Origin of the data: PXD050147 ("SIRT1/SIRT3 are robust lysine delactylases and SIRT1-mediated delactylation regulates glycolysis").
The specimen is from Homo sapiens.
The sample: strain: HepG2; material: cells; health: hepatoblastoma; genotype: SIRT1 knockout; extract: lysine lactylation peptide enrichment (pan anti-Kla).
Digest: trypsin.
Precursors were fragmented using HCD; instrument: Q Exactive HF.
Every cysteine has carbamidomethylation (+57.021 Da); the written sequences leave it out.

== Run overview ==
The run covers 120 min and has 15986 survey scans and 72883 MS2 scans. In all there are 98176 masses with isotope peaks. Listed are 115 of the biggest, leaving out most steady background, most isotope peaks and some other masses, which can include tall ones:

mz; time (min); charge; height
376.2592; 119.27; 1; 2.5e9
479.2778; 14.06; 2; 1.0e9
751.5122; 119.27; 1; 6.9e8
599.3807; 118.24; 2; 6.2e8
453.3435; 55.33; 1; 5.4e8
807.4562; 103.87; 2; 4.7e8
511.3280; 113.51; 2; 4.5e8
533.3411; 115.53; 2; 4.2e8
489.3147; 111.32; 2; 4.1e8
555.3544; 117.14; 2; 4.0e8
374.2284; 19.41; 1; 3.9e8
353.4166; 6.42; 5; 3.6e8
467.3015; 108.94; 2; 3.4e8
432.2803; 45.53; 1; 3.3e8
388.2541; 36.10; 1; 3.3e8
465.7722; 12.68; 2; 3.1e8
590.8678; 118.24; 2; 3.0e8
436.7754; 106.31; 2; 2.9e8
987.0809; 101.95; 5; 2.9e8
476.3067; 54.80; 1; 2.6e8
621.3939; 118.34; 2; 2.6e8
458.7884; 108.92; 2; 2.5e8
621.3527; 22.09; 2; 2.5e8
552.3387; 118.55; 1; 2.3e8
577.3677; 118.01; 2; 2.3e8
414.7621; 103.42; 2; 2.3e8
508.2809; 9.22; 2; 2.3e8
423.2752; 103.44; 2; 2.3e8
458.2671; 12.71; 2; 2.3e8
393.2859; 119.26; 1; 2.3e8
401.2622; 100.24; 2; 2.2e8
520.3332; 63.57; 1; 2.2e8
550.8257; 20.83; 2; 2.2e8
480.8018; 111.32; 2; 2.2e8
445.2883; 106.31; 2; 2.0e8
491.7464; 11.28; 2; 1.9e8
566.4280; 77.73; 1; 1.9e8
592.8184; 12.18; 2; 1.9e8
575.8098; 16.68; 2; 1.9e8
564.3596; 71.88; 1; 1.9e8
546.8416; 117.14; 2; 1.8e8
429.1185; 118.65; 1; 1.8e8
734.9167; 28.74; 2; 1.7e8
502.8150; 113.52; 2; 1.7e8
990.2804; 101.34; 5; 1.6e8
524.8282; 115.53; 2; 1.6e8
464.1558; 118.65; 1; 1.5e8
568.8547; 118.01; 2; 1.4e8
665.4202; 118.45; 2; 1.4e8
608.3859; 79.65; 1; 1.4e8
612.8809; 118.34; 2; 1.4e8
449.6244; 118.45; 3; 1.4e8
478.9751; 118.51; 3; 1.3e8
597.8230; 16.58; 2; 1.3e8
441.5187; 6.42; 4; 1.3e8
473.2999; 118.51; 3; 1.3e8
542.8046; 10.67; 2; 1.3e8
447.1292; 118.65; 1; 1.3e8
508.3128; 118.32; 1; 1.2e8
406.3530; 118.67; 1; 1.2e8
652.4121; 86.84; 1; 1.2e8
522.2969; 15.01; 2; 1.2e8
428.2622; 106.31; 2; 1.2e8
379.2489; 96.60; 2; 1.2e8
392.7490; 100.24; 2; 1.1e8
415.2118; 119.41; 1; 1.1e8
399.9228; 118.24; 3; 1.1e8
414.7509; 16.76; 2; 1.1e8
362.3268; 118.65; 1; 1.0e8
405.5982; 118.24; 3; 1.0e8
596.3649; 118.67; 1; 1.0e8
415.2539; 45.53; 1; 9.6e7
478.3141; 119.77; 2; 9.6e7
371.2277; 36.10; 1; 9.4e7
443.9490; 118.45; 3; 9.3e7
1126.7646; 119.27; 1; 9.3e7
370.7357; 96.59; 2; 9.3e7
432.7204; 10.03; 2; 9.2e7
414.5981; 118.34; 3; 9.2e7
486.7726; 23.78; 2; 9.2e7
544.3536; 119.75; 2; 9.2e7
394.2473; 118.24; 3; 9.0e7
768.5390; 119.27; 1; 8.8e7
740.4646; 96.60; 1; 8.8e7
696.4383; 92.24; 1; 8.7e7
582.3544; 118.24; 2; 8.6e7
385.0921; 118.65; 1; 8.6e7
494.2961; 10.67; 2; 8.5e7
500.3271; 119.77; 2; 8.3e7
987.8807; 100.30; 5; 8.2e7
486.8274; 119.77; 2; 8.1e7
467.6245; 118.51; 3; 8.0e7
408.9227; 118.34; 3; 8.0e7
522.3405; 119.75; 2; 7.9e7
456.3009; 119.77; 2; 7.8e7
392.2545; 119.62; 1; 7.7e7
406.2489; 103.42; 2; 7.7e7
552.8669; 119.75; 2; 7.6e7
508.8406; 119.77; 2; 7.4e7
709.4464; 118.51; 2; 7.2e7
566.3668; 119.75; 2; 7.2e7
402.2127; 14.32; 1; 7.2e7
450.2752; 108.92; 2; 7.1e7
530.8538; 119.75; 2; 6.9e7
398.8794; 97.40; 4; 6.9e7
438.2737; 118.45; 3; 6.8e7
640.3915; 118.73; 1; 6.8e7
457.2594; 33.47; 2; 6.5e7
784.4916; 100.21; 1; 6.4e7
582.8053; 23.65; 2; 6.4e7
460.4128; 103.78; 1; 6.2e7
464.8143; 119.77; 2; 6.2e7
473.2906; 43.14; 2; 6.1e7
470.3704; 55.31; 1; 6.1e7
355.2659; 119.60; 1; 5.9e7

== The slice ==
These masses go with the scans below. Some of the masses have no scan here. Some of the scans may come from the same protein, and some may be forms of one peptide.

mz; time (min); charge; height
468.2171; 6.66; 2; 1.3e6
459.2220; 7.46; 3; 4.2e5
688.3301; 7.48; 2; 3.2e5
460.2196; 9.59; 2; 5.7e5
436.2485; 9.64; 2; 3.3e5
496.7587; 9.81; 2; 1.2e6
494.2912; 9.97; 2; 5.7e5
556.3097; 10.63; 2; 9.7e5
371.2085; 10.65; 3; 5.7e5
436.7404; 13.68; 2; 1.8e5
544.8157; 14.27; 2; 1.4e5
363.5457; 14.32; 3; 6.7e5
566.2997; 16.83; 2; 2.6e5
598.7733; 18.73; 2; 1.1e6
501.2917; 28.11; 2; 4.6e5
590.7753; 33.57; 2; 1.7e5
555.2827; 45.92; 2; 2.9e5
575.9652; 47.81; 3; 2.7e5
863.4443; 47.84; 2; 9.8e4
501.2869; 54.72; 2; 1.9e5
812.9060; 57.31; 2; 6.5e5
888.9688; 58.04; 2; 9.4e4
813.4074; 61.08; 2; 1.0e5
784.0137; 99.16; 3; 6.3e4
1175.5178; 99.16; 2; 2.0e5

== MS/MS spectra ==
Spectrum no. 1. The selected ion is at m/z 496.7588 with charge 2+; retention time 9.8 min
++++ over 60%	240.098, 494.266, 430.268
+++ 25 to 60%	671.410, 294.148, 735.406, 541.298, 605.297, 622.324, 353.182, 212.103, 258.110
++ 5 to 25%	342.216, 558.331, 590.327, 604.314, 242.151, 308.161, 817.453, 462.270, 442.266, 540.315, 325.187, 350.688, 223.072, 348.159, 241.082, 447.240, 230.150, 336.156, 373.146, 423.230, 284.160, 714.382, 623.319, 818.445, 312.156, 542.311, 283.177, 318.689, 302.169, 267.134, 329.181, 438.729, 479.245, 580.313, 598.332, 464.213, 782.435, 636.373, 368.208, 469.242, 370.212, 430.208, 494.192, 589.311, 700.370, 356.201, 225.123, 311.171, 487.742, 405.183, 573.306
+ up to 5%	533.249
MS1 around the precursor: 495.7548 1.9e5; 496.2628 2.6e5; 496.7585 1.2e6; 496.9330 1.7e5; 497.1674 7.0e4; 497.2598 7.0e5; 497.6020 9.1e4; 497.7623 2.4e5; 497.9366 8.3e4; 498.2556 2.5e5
Peak labels:
  230.150 y2-CH4SO
  240.098 b2-H2O
  241.082 b2-NH3
  258.110 b2
  294.148 y2
  353.182 b3-H2O
  368.208 y5^2
  370.212 QLQ internal
  430.268 y3-CH4SO
  442.266 LQK[Lactyl] internal
  494.266 y3
  604.314 y4-H2O
  605.297 y4-NH3
  622.324 y4
  671.410 y5-CH4SO
  735.406 y5
Rank 1: EQLQK[Lactyl]M[Oxidation]K
ID confidence: medium
Close rivals: EQLQKM[Oxidation]K[Lactyl] (very low)
The doubt is over which residue is modified.
From: YLP motif-containing protein 1 (YLPM1, P49750)

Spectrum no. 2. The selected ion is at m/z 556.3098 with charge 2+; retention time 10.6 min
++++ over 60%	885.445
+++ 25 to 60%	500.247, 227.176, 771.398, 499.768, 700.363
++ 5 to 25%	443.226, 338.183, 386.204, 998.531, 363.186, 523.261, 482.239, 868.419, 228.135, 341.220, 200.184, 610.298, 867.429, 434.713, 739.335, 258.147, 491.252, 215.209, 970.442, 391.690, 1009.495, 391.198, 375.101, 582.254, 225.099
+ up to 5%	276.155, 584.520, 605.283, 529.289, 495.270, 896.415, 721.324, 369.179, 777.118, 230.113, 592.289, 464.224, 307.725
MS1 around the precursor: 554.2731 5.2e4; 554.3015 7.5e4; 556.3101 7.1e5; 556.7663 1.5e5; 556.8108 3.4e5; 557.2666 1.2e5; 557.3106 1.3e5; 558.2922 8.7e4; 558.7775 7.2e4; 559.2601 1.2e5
Peak labels:
  225.099 HS internal
  227.176 b2
  228.135 LN internal
  258.147 y2-H2O
  276.155 y2
  338.183 K[Lactyl]H internal
  341.220 b3
  363.186 y3
  386.204 y6^2
  434.713 y7-NH3^2
  443.226 y7^2
  482.239 y4-H2O
  491.252 y8-NH3^2
  499.768 y8^2
  500.247 y4
  523.261 NAK[Lactyl]H internal
  700.363 y5
  771.398 y6
  867.429 y7-H2O
  868.419 y7-NH3
  885.445 y7
  998.531 y8
Rank 1: LLNAK[Lactyl]HSEK
ID confidence: fairly high
From: UPF0547 protein C16orf87 (C16orf87, Q6PH81)

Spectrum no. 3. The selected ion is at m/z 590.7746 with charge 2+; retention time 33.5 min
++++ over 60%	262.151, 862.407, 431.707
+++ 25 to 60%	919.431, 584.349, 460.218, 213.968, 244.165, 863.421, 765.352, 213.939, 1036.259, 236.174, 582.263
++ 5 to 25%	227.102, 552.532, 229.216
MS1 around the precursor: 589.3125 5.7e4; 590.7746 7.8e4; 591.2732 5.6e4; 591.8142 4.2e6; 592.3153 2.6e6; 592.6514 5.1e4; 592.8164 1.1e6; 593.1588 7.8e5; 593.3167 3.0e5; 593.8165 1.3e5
Peak labels:
  262.151 y2
  431.707 y7^2
  460.218 y8^2
  582.263 prec-NH3^2
  765.352 y6
  862.407 y7
  919.431 y8
Rank 1: GGFGPGK[Lactyl]MDSR
ID confidence: very low
From: RNA-binding protein FUS (FUS, P35637), if the peptide is right

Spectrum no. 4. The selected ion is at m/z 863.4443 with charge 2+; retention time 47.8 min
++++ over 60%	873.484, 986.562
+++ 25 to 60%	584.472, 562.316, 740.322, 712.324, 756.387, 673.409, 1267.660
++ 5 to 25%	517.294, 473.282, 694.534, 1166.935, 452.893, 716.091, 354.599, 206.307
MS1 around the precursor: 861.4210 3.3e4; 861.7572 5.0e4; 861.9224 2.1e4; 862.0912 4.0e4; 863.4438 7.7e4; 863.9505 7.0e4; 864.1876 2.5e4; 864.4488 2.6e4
Peak labels:
  473.282 y4
  562.316 y9^2
  673.409 y5
  712.324 a7
  740.322 b7
  756.387 y13^2
  873.484 y7
  986.562 y8
  1267.660 y11
Rank 1: ITDESGHLAEK[Lactyl]ALNR
ID confidence: medium
From: YLP motif-containing protein 1 (YLPM1, P49750), if the peptide is right

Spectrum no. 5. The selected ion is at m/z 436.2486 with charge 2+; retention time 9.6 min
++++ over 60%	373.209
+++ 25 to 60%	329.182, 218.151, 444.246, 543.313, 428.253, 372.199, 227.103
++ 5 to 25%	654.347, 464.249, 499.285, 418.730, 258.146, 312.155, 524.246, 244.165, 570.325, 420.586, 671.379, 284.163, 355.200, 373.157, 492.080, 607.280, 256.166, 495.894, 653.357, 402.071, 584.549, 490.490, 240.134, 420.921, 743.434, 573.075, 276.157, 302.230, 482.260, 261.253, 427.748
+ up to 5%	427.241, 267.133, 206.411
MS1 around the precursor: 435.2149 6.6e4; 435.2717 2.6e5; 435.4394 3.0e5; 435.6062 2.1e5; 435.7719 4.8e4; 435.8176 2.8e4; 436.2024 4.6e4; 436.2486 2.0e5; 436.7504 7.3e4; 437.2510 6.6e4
Peak labels:
  218.151 y2
  227.103 PE internal
  244.165 a2
  312.155 b3-NH3
  329.182 b3
  427.241 prec-H2O^2
  428.253 b4
  444.246 y4
  543.313 y5
  653.357 y7-H2O
  654.347 b6
  671.379 y7
Rank 1: K[Lactyl]AGVPEAK
ID confidence: medium
Close rivals: K[Lactyl]GAVPEAK (very low)
Two adjacent residues could be the other way round.
From: Solute carrier family 2, facilitated glucose transporter member 11 (SLC2A11, Q9BYW1), if the peptide is right

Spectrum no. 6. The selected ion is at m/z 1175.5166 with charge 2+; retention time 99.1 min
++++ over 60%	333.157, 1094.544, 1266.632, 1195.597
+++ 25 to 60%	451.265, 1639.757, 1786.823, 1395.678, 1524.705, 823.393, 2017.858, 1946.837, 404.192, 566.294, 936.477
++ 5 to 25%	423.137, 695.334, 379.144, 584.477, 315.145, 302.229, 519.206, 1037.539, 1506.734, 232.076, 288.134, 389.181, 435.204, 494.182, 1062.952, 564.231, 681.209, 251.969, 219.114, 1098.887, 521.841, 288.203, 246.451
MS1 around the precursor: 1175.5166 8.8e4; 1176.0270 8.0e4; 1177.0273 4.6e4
Peak labels:
  219.114 AF internal
  232.076 AC internal
  288.203 y2
  315.145 b3-H2O
  333.157 b3
  379.144 FAC internal
  404.192 b4
  451.265 y3
  564.231 b5
  566.294 y4
  695.334 y5
  823.393 y6
  936.477 y7
  1037.539 y8
  1094.544 y9
  1195.597 y10
  1266.632 y11
  1395.678 y12
  1524.705 y13
  1639.757 y14
  1786.823 y15
  1946.837 y16
  2017.858 y17
Rank 1: NAFACFDEEATGTIQEDYLR
ID confidence: high
From: Myosin regulatory light chain 12A (MYL12A, P19105) (or a close relative)

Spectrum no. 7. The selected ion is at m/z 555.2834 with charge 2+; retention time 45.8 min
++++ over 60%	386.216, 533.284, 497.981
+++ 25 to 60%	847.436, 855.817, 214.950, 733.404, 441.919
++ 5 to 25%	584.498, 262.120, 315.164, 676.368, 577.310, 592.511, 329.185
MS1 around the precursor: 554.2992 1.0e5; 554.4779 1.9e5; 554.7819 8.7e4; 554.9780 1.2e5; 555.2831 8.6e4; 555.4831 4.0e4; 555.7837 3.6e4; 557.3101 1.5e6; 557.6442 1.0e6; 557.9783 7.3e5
Peak labels:
  262.120 b3
  386.216 y4
  533.284 y5
  733.404 y6
Rank 1: GGFNK[Lactyl]FGGPR via the M+1 peak
ID confidence: low
From: RNA-binding protein FUS (FUS, P35637), if the peptide is right

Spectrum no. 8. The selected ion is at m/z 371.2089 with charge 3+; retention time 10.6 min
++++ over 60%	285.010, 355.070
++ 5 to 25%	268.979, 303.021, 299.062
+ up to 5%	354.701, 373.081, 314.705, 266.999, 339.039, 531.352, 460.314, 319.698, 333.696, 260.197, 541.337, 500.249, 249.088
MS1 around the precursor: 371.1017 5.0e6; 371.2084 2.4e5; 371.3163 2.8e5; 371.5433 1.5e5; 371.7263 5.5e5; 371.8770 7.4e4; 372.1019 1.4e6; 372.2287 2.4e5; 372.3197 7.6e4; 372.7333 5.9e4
Peak labels:
  500.249 y4
Rank 1: LLNAK[Lactyl]HSEK
ID confidence: very low
From: UPF0547 protein C16orf87 (C16orf87, Q6PH81), if the peptide is right

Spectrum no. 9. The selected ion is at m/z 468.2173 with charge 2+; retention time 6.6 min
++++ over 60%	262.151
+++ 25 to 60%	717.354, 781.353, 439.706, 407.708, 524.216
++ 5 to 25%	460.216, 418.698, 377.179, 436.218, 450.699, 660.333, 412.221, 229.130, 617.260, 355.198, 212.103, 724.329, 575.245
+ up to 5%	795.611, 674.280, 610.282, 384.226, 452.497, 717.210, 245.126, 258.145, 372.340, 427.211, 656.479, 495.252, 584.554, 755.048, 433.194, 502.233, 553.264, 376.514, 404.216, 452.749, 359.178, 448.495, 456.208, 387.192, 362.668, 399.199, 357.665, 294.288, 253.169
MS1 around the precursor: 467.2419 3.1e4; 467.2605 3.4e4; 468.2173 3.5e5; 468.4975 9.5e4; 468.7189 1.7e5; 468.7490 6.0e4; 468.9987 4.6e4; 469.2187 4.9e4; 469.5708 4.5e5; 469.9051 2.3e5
Peak labels:
  212.103 b3
  245.126 y2-NH3
  258.145 GK[Lactyl] internal
  262.151 y2
  355.198 PGK[Lactyl] internal
  362.668 y5^2
  377.179 y3
  384.226 a4
  407.708 y7-CH4SO^2
  412.221 b4
  436.218 prec-CH4SO^2
  439.706 y7^2
  460.216 y4-CH4SO
  502.233 PGK[Lactyl]M[Oxidation] internal
  524.216 y4
  610.282 b6-CH4SO
  617.260 PGK[Lactyl]M[Oxidation]D internal
  660.333 y5-CH4SO
  674.280 b6
  717.354 y6-CH4SO
  724.329 y5
  781.353 y6
Rank 1: GPGK[Lactyl]M[Oxidation]DSR
ID confidence: fairly high
From: RNA-binding protein FUS (FUS, P35637)

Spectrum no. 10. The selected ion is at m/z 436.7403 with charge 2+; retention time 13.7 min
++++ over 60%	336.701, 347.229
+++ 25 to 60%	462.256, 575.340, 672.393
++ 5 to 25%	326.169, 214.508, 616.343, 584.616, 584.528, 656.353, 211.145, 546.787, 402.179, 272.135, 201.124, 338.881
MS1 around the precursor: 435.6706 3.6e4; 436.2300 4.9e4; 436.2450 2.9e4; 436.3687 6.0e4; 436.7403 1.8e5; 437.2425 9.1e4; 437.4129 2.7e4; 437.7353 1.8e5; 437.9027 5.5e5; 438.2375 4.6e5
Peak labels:
  211.145 PI internal
  326.169 PID internal
  336.701 y5^2
  347.229 y2
  462.256 y3
  575.340 y4
  672.393 y5
Rank 1: EAPIDK[Lactyl]K
ID confidence: low
Close rivals: EAPIDKK[Lactyl] (very low)
The doubt is over which residue is modified.
From: Myosin regulatory light chain 12A (MYL12A, P19105) (or a close relative), if the peptide is right

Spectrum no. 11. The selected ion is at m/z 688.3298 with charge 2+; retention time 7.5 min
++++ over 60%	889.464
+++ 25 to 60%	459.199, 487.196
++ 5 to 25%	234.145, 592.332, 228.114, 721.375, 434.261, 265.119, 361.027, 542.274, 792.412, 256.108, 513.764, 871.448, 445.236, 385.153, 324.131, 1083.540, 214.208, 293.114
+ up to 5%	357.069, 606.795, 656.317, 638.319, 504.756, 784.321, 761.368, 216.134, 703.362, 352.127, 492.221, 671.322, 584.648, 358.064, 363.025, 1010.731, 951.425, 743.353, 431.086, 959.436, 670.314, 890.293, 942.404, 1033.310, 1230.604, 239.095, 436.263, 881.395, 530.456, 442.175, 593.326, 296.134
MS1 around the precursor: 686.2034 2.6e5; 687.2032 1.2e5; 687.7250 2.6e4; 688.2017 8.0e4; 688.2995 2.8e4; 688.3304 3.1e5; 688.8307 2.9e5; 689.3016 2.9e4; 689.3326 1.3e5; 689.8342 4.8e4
Peak labels:
  216.134 y2-H2O
  234.145 y2
  265.119 a2
  293.114 b2
  324.131 EGH internal
  434.261 y3
  445.236 y8^2
  459.199 a4
  487.196 b4
  504.756 y9-H2O^2
  513.764 y9^2
  542.274 y10^2
  592.332 y5
  606.795 y11^2
  703.362 y6-H2O
  721.375 y6
  784.321 b7
  792.412 y7
  871.448 y8-H2O
  889.464 y8
  942.404 b9
  1083.540 y10
Rank 1: YEGHPAEGTK[Lactyl]SK
ID confidence: medium
From: YLP motif-containing protein 1 (YLPM1, P49750), if the peptide is right

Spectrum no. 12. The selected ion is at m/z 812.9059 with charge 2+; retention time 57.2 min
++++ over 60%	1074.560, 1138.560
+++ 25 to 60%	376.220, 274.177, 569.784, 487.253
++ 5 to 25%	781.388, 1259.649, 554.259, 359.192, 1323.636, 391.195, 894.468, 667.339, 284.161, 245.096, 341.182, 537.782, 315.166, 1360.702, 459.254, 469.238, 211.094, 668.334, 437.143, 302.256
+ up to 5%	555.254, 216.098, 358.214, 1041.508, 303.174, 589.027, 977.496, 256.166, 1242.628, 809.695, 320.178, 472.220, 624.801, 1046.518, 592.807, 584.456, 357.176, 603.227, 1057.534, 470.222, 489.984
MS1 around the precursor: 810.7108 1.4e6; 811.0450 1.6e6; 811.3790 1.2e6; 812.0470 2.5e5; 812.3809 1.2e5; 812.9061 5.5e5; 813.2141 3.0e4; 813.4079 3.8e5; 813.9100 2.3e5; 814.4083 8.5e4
Peak labels:
  245.096 PM[Oxidation] internal
  274.177 a2
  284.161 b2-H2O
  341.182 b3-H2O
  359.192 b3
  391.195 y3
  459.254 a4
  469.238 b4-H2O
  470.222 b4-NH3
  472.220 PM[Oxidation]IN internal
  487.253 b4
  537.782 y9-CH4SO^2
  554.259 y4
  569.784 y9^2
  624.801 y10-H2O^2
  667.339 y5
  668.334 b11^2
  781.388 y6
  894.468 y7
  1041.508 y8
  1074.560 y9-CH4SO
  1138.560 y9
  1259.649 y11-CH4SO
  1323.636 y11
Rank 1: K[Lactyl]TGQPM[Oxidation]INLYTDR
ID confidence: medium
From: RNA-binding protein FUS (FUS, P35637), if the peptide is right

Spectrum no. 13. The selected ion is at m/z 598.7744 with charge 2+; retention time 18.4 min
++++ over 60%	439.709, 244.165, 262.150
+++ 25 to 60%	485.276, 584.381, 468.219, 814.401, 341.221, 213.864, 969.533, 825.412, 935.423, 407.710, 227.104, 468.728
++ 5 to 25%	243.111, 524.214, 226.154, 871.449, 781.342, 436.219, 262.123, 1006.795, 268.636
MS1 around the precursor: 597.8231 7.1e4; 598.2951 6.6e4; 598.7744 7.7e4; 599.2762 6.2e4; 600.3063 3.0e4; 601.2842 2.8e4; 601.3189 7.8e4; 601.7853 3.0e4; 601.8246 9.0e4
Relative to scan 9, the neutral mass is about 261.11 Da heavier. Shared peaks include that scan's y2, y4, y6 and y7^2.
Peak labels:
  262.123 b3
  262.150 y2
  407.710 y7-CH4SO^2
  436.219 y8-CH4SO^2
  439.709 y7^2
  468.219 y8^2
  524.214 y4
  781.342 y6
  814.401 y7-CH4SO
  935.423 y8
Rank 1: GGFGPGK[Lactyl]M[Oxidation]DSR
ID confidence: fairly high
From: RNA-binding protein FUS (FUS, P35637)

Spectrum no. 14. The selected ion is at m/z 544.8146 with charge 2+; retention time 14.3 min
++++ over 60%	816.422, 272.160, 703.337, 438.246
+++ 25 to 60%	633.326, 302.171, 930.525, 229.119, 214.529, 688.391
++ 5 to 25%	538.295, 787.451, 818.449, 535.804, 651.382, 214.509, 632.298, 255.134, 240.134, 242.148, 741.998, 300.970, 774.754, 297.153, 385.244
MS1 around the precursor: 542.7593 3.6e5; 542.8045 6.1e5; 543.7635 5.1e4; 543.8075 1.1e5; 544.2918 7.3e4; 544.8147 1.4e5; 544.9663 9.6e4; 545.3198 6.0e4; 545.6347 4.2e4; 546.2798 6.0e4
Peak labels:
  302.171 b2
  438.246 y4
  535.804 prec-H2O^2
  538.295 b4
  651.382 b5
  688.391 y6
  787.451 y7
Rank 1: TK[Lactyl]VHLPGHK
ID confidence: fairly high
From: YLP motif-containing protein 1 (YLPM1, P49750)

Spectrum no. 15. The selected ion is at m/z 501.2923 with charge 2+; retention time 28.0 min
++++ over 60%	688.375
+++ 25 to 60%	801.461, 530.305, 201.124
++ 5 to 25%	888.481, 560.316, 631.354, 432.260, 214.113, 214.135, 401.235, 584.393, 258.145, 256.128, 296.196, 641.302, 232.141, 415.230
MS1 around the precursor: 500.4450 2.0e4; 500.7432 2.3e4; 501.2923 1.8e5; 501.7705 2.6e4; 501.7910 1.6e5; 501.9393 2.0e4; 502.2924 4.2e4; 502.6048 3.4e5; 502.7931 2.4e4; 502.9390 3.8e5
Peak labels:
  201.124 b2
  232.141 y2
  258.145 K[Lactyl]G internal
  296.196 b3-H2O
  401.235 y7^2
  415.230 y3-NH3
  432.260 y3
  560.316 y4
  631.354 y5
  688.375 y6
  801.461 y7
Rank 1: LSLGAQK[Lactyl]GR
ID confidence: fairly high
From: SH2 domain-containing protein 4A (SH2D4A, Q9H788)

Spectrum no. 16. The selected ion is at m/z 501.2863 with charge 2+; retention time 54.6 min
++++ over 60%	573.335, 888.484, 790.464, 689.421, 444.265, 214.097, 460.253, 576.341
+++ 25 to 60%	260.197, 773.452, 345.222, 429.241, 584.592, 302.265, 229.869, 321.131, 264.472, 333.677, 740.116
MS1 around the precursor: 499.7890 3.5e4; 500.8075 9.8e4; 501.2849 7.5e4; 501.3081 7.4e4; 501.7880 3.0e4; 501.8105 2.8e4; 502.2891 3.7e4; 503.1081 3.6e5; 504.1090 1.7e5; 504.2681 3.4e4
Peak labels:
  345.222 y3
  429.241 b3
  460.253 y4
  573.335 y5
  773.452 y6
  888.484 y7
Rank 1: LDK[Lactyl]LDGLR
ID confidence: fairly high
From: YLP motif-containing protein 1 (YLPM1, P49750)

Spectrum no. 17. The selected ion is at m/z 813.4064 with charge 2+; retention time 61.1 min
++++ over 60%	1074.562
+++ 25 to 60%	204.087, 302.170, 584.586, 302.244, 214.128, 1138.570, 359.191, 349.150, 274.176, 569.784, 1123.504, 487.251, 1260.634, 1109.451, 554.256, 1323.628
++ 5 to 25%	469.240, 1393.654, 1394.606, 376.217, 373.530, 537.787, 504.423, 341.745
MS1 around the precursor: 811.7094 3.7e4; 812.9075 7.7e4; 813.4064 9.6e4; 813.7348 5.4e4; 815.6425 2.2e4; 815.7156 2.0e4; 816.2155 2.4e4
Peak labels:
  274.176 a2
  302.170 b2
  359.191 b3
  469.240 b4-H2O
  487.251 b4
  554.256 y4
  569.784 y9^2
  1074.562 y9-CH4SO
  1138.570 y9
  1323.628 y11
Rank 1: K[Lactyl]TGQPM[Oxidation]INLYTDR via the M+1 peak
ID confidence: low
From: RNA-binding protein FUS (FUS, P35637), if the peptide is right

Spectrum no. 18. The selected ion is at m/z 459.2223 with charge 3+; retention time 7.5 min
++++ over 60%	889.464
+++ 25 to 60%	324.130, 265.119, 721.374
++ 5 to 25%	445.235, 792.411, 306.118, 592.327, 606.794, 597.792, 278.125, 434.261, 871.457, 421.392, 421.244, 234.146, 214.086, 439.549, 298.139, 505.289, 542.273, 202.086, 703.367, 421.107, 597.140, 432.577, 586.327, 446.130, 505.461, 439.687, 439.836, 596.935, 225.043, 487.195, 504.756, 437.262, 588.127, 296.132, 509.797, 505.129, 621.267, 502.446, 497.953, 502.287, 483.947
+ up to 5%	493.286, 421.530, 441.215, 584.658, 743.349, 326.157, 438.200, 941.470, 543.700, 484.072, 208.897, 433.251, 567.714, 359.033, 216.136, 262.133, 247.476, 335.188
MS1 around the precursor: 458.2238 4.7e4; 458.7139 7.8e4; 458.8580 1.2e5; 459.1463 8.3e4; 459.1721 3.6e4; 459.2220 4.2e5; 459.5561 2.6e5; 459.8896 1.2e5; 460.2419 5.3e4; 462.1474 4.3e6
Peak labels:
  216.136 y2-H2O
  234.146 y2
  265.119 a2
  298.139 PAE internal
  306.118 EGH-H2O internal
  324.130 EGH internal
  434.261 y3
  445.235 y8^2
  487.195 b4
  504.756 y9-H2O^2
  542.273 y10^2
  592.327 y5
  597.792 y11-H2O^2
  606.794 y11^2
  703.367 y6-H2O
  721.374 y6
  792.411 y7
  871.457 y8-H2O
  889.464 y8
Rank 1: YEGHPAEGTK[Lactyl]SK
ID confidence: medium
From: YLP motif-containing protein 1 (YLPM1, P49750), if the peptide is right

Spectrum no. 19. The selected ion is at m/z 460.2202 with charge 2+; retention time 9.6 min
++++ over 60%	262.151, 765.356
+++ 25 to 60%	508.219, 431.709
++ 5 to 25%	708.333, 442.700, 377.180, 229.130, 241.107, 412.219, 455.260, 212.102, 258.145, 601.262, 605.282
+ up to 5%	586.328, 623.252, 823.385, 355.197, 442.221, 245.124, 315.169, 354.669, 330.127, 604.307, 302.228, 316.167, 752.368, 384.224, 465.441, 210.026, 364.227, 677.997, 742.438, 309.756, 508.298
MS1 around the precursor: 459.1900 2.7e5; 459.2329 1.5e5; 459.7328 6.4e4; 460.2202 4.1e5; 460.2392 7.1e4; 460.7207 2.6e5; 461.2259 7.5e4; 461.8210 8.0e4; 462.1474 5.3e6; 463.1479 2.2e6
Relative to scan 9, this peptide measures about 15.99 Da lighter. The peaks in common include that scan's b3, b4, y2 and y3. Shifted by that mass, divided by the ion's charge: that scan's y4 to 508.219, y5 to 708.333, y5^2 to 354.669, y6 to 765.356, y7^2 to 431.709.
Peak labels:
  212.102 b3
  245.124 y2-NH3
  258.145 GK[Lactyl] internal
  262.151 y2
  354.669 y5^2
  355.197 PGK[Lactyl] internal
  377.180 y3
  384.224 a4
  412.219 b4
  431.709 y7^2
  508.219 y4
  601.262 PGK[Lactyl]MD internal
  708.333 y5
  765.356 y6
Rank 1: GPGK[Lactyl]MDSR
ID confidence: fairly high
From: RNA-binding protein FUS (FUS, P35637)

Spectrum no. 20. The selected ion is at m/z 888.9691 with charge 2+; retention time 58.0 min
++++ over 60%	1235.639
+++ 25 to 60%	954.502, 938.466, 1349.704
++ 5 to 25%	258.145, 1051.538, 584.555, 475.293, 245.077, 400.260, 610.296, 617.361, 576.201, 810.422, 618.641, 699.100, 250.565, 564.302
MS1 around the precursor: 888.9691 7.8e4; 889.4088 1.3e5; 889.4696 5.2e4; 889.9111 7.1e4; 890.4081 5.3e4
Peak labels:
  258.145 b3
  610.296 y5
  810.422 y6
  938.466 y7
  1051.538 y8
  1235.639 y10
  1349.704 y11
Rank 1: VASGLNPSIQK[Lactyl]ASNYR
ID confidence: low
From: Isoform 2 of Serine/threonine-protein phosphatase PP1-gamma catalytic subunit (PPP1CC, P36873-2), if the peptide is right

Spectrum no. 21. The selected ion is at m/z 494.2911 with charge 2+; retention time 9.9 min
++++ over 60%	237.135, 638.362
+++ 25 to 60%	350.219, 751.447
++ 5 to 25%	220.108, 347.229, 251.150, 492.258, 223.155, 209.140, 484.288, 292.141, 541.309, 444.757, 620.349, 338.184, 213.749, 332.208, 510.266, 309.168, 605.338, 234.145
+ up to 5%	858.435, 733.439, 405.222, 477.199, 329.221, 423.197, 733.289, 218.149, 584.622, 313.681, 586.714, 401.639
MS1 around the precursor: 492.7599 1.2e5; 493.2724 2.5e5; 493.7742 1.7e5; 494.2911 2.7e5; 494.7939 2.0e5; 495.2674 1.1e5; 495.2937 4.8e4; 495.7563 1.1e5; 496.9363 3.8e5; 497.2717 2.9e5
Peak labels:
  209.140 a2
  223.155 HL-CO internal
  237.135 b2
  251.150 HL internal
  292.141 PGH internal
  329.221 y2-H2O
  332.208 b3-H2O
  338.184 HK[Lactyl] internal
  347.229 y2
  350.219 b3
  405.222 HLPG internal
  444.757 y7^2
  484.288 y3
  492.258 PGHK[Lactyl] internal
  541.309 y4
  638.362 y5
  751.447 y6
Rank 1: VHLPGHK[Lactyl]K
ID confidence: medium
From: YLP motif-containing protein 1 (YLPM1, P49750), if the peptide is right

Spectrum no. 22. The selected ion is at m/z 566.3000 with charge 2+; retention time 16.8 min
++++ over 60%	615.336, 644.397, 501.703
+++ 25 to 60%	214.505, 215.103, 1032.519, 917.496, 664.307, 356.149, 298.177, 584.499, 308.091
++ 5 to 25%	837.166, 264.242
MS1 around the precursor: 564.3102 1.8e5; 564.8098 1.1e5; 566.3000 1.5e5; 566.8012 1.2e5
Peak labels:
  215.103 b2
  644.397 y5
  917.496 y8
  1032.519 y9
Rank 1: VDGSEPK[Lactyl]LSK
ID confidence: low
From: Lysine--tRNA ligase (KARS1, Q15046), if the peptide is right

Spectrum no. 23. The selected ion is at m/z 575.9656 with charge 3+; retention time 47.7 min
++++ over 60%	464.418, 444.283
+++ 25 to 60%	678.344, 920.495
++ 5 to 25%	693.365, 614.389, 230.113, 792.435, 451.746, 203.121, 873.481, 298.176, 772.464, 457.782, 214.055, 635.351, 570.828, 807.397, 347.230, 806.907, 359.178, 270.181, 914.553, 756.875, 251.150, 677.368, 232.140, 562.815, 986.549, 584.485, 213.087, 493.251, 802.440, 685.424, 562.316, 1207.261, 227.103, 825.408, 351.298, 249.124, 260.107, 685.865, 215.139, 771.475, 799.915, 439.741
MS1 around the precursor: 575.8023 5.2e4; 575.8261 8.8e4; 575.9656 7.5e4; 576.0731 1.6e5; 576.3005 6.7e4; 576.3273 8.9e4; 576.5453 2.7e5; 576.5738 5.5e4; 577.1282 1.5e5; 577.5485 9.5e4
Peak labels:
  215.139 b2
  562.316 y9^2
  562.815 y9^2 isotope
  802.440 y6
  806.907 y14^2
  873.481 y7
Rank 1: ITDESGHLAEK[Lactyl]ALNR
ID confidence: very low
From: YLP motif-containing protein 1 (YLPM1, P49750), if the peptide is right

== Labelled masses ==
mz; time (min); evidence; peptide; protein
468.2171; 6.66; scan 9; GPGK[Lactyl]M[Oxidation]DSR; FUS
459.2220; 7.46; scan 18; YEGHPAEGTK[Lactyl]SK (uncertain); YLPM1, if the peptide is right
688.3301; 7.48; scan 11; YEGHPAEGTK[Lactyl]SK (uncertain); YLPM1, if the peptide is right
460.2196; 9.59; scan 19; GPGK[Lactyl]MDSR; FUS
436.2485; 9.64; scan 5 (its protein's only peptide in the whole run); K[Lactyl]AGVPEAK (uncertain); SLC2A11, if the peptide is right (rests on one peptide)
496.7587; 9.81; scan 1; EQLQK[Lactyl]M[Oxidation]K (site uncertain); YLPM1
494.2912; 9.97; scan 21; VHLPGHK[Lactyl]K (uncertain); YLPM1, if the peptide is right
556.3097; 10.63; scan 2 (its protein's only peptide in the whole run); LLNAK[Lactyl]HSEK; C16orf87 (rests on one peptide)
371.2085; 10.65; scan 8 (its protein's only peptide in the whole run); LLNAK[Lactyl]HSEK (only a guess); C16orf87, if the peptide is right (rests on one peptide)
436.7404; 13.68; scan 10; EAPIDK[Lactyl]K (only a guess); MYL12A (or a close relative), if the peptide is right
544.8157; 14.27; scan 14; TK[Lactyl]VHLPGHK; YLPM1
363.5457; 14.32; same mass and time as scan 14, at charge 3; TK[Lactyl]VHLPGHK; YLPM1
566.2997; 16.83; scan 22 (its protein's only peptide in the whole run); VDGSEPK[Lactyl]LSK (only a guess); KARS1, if the peptide is right (rests on one peptide)
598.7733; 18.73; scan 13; GGFGPGK[Lactyl]M[Oxidation]DSR; FUS
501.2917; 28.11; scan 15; LSLGAQK[Lactyl]GR; SH2D4A
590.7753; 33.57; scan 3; GGFGPGK[Lactyl]MDSR (only a guess); FUS, if the peptide is right
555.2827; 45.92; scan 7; GGFNK[Lactyl]FGGPR via the M+1 peak (only a guess); FUS, if the peptide is right
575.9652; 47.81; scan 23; ITDESGHLAEK[Lactyl]ALNR (only a guess); YLPM1, if the peptide is right
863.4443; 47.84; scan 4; ITDESGHLAEK[Lactyl]ALNR (uncertain); YLPM1, if the peptide is right
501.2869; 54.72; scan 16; LDK[Lactyl]LDGLR; YLPM1
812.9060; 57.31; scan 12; K[Lactyl]TGQPM[Oxidation]INLYTDR (uncertain); FUS, if the peptide is right
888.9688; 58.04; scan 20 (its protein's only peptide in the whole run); VASGLNPSIQK[Lactyl]ASNYR (only a guess); PPP1CC, if the peptide is right (rests on one peptide)
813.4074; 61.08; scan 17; K[Lactyl]TGQPM[Oxidation]INLYTDR via the M+1 peak (only a guess); FUS, if the peptide is right
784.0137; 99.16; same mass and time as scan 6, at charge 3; NAFACFDEEATGTIQEDYLR; MYL12A (or a close relative)
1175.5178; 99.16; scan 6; NAFACFDEEATGTIQEDYLR; MYL12A (or a close relative)

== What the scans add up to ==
- Scans 1, 14 and 16: 3 peptides of YLP motif-containing protein 1 (YLPM1, P49750). These scans cover residues 309-317, 1471-1477 and 2054-2061 of its 2146 residues. Scans 4, 11, 18, 21 and 23 may belong here too.
- Scans 9, 13 and 19: 2 peptides of RNA-binding protein FUS (FUS, P35637). These scans cover residues 504-514 of its 526 residues. Scans 3, 7, 12 and 17 may belong here too.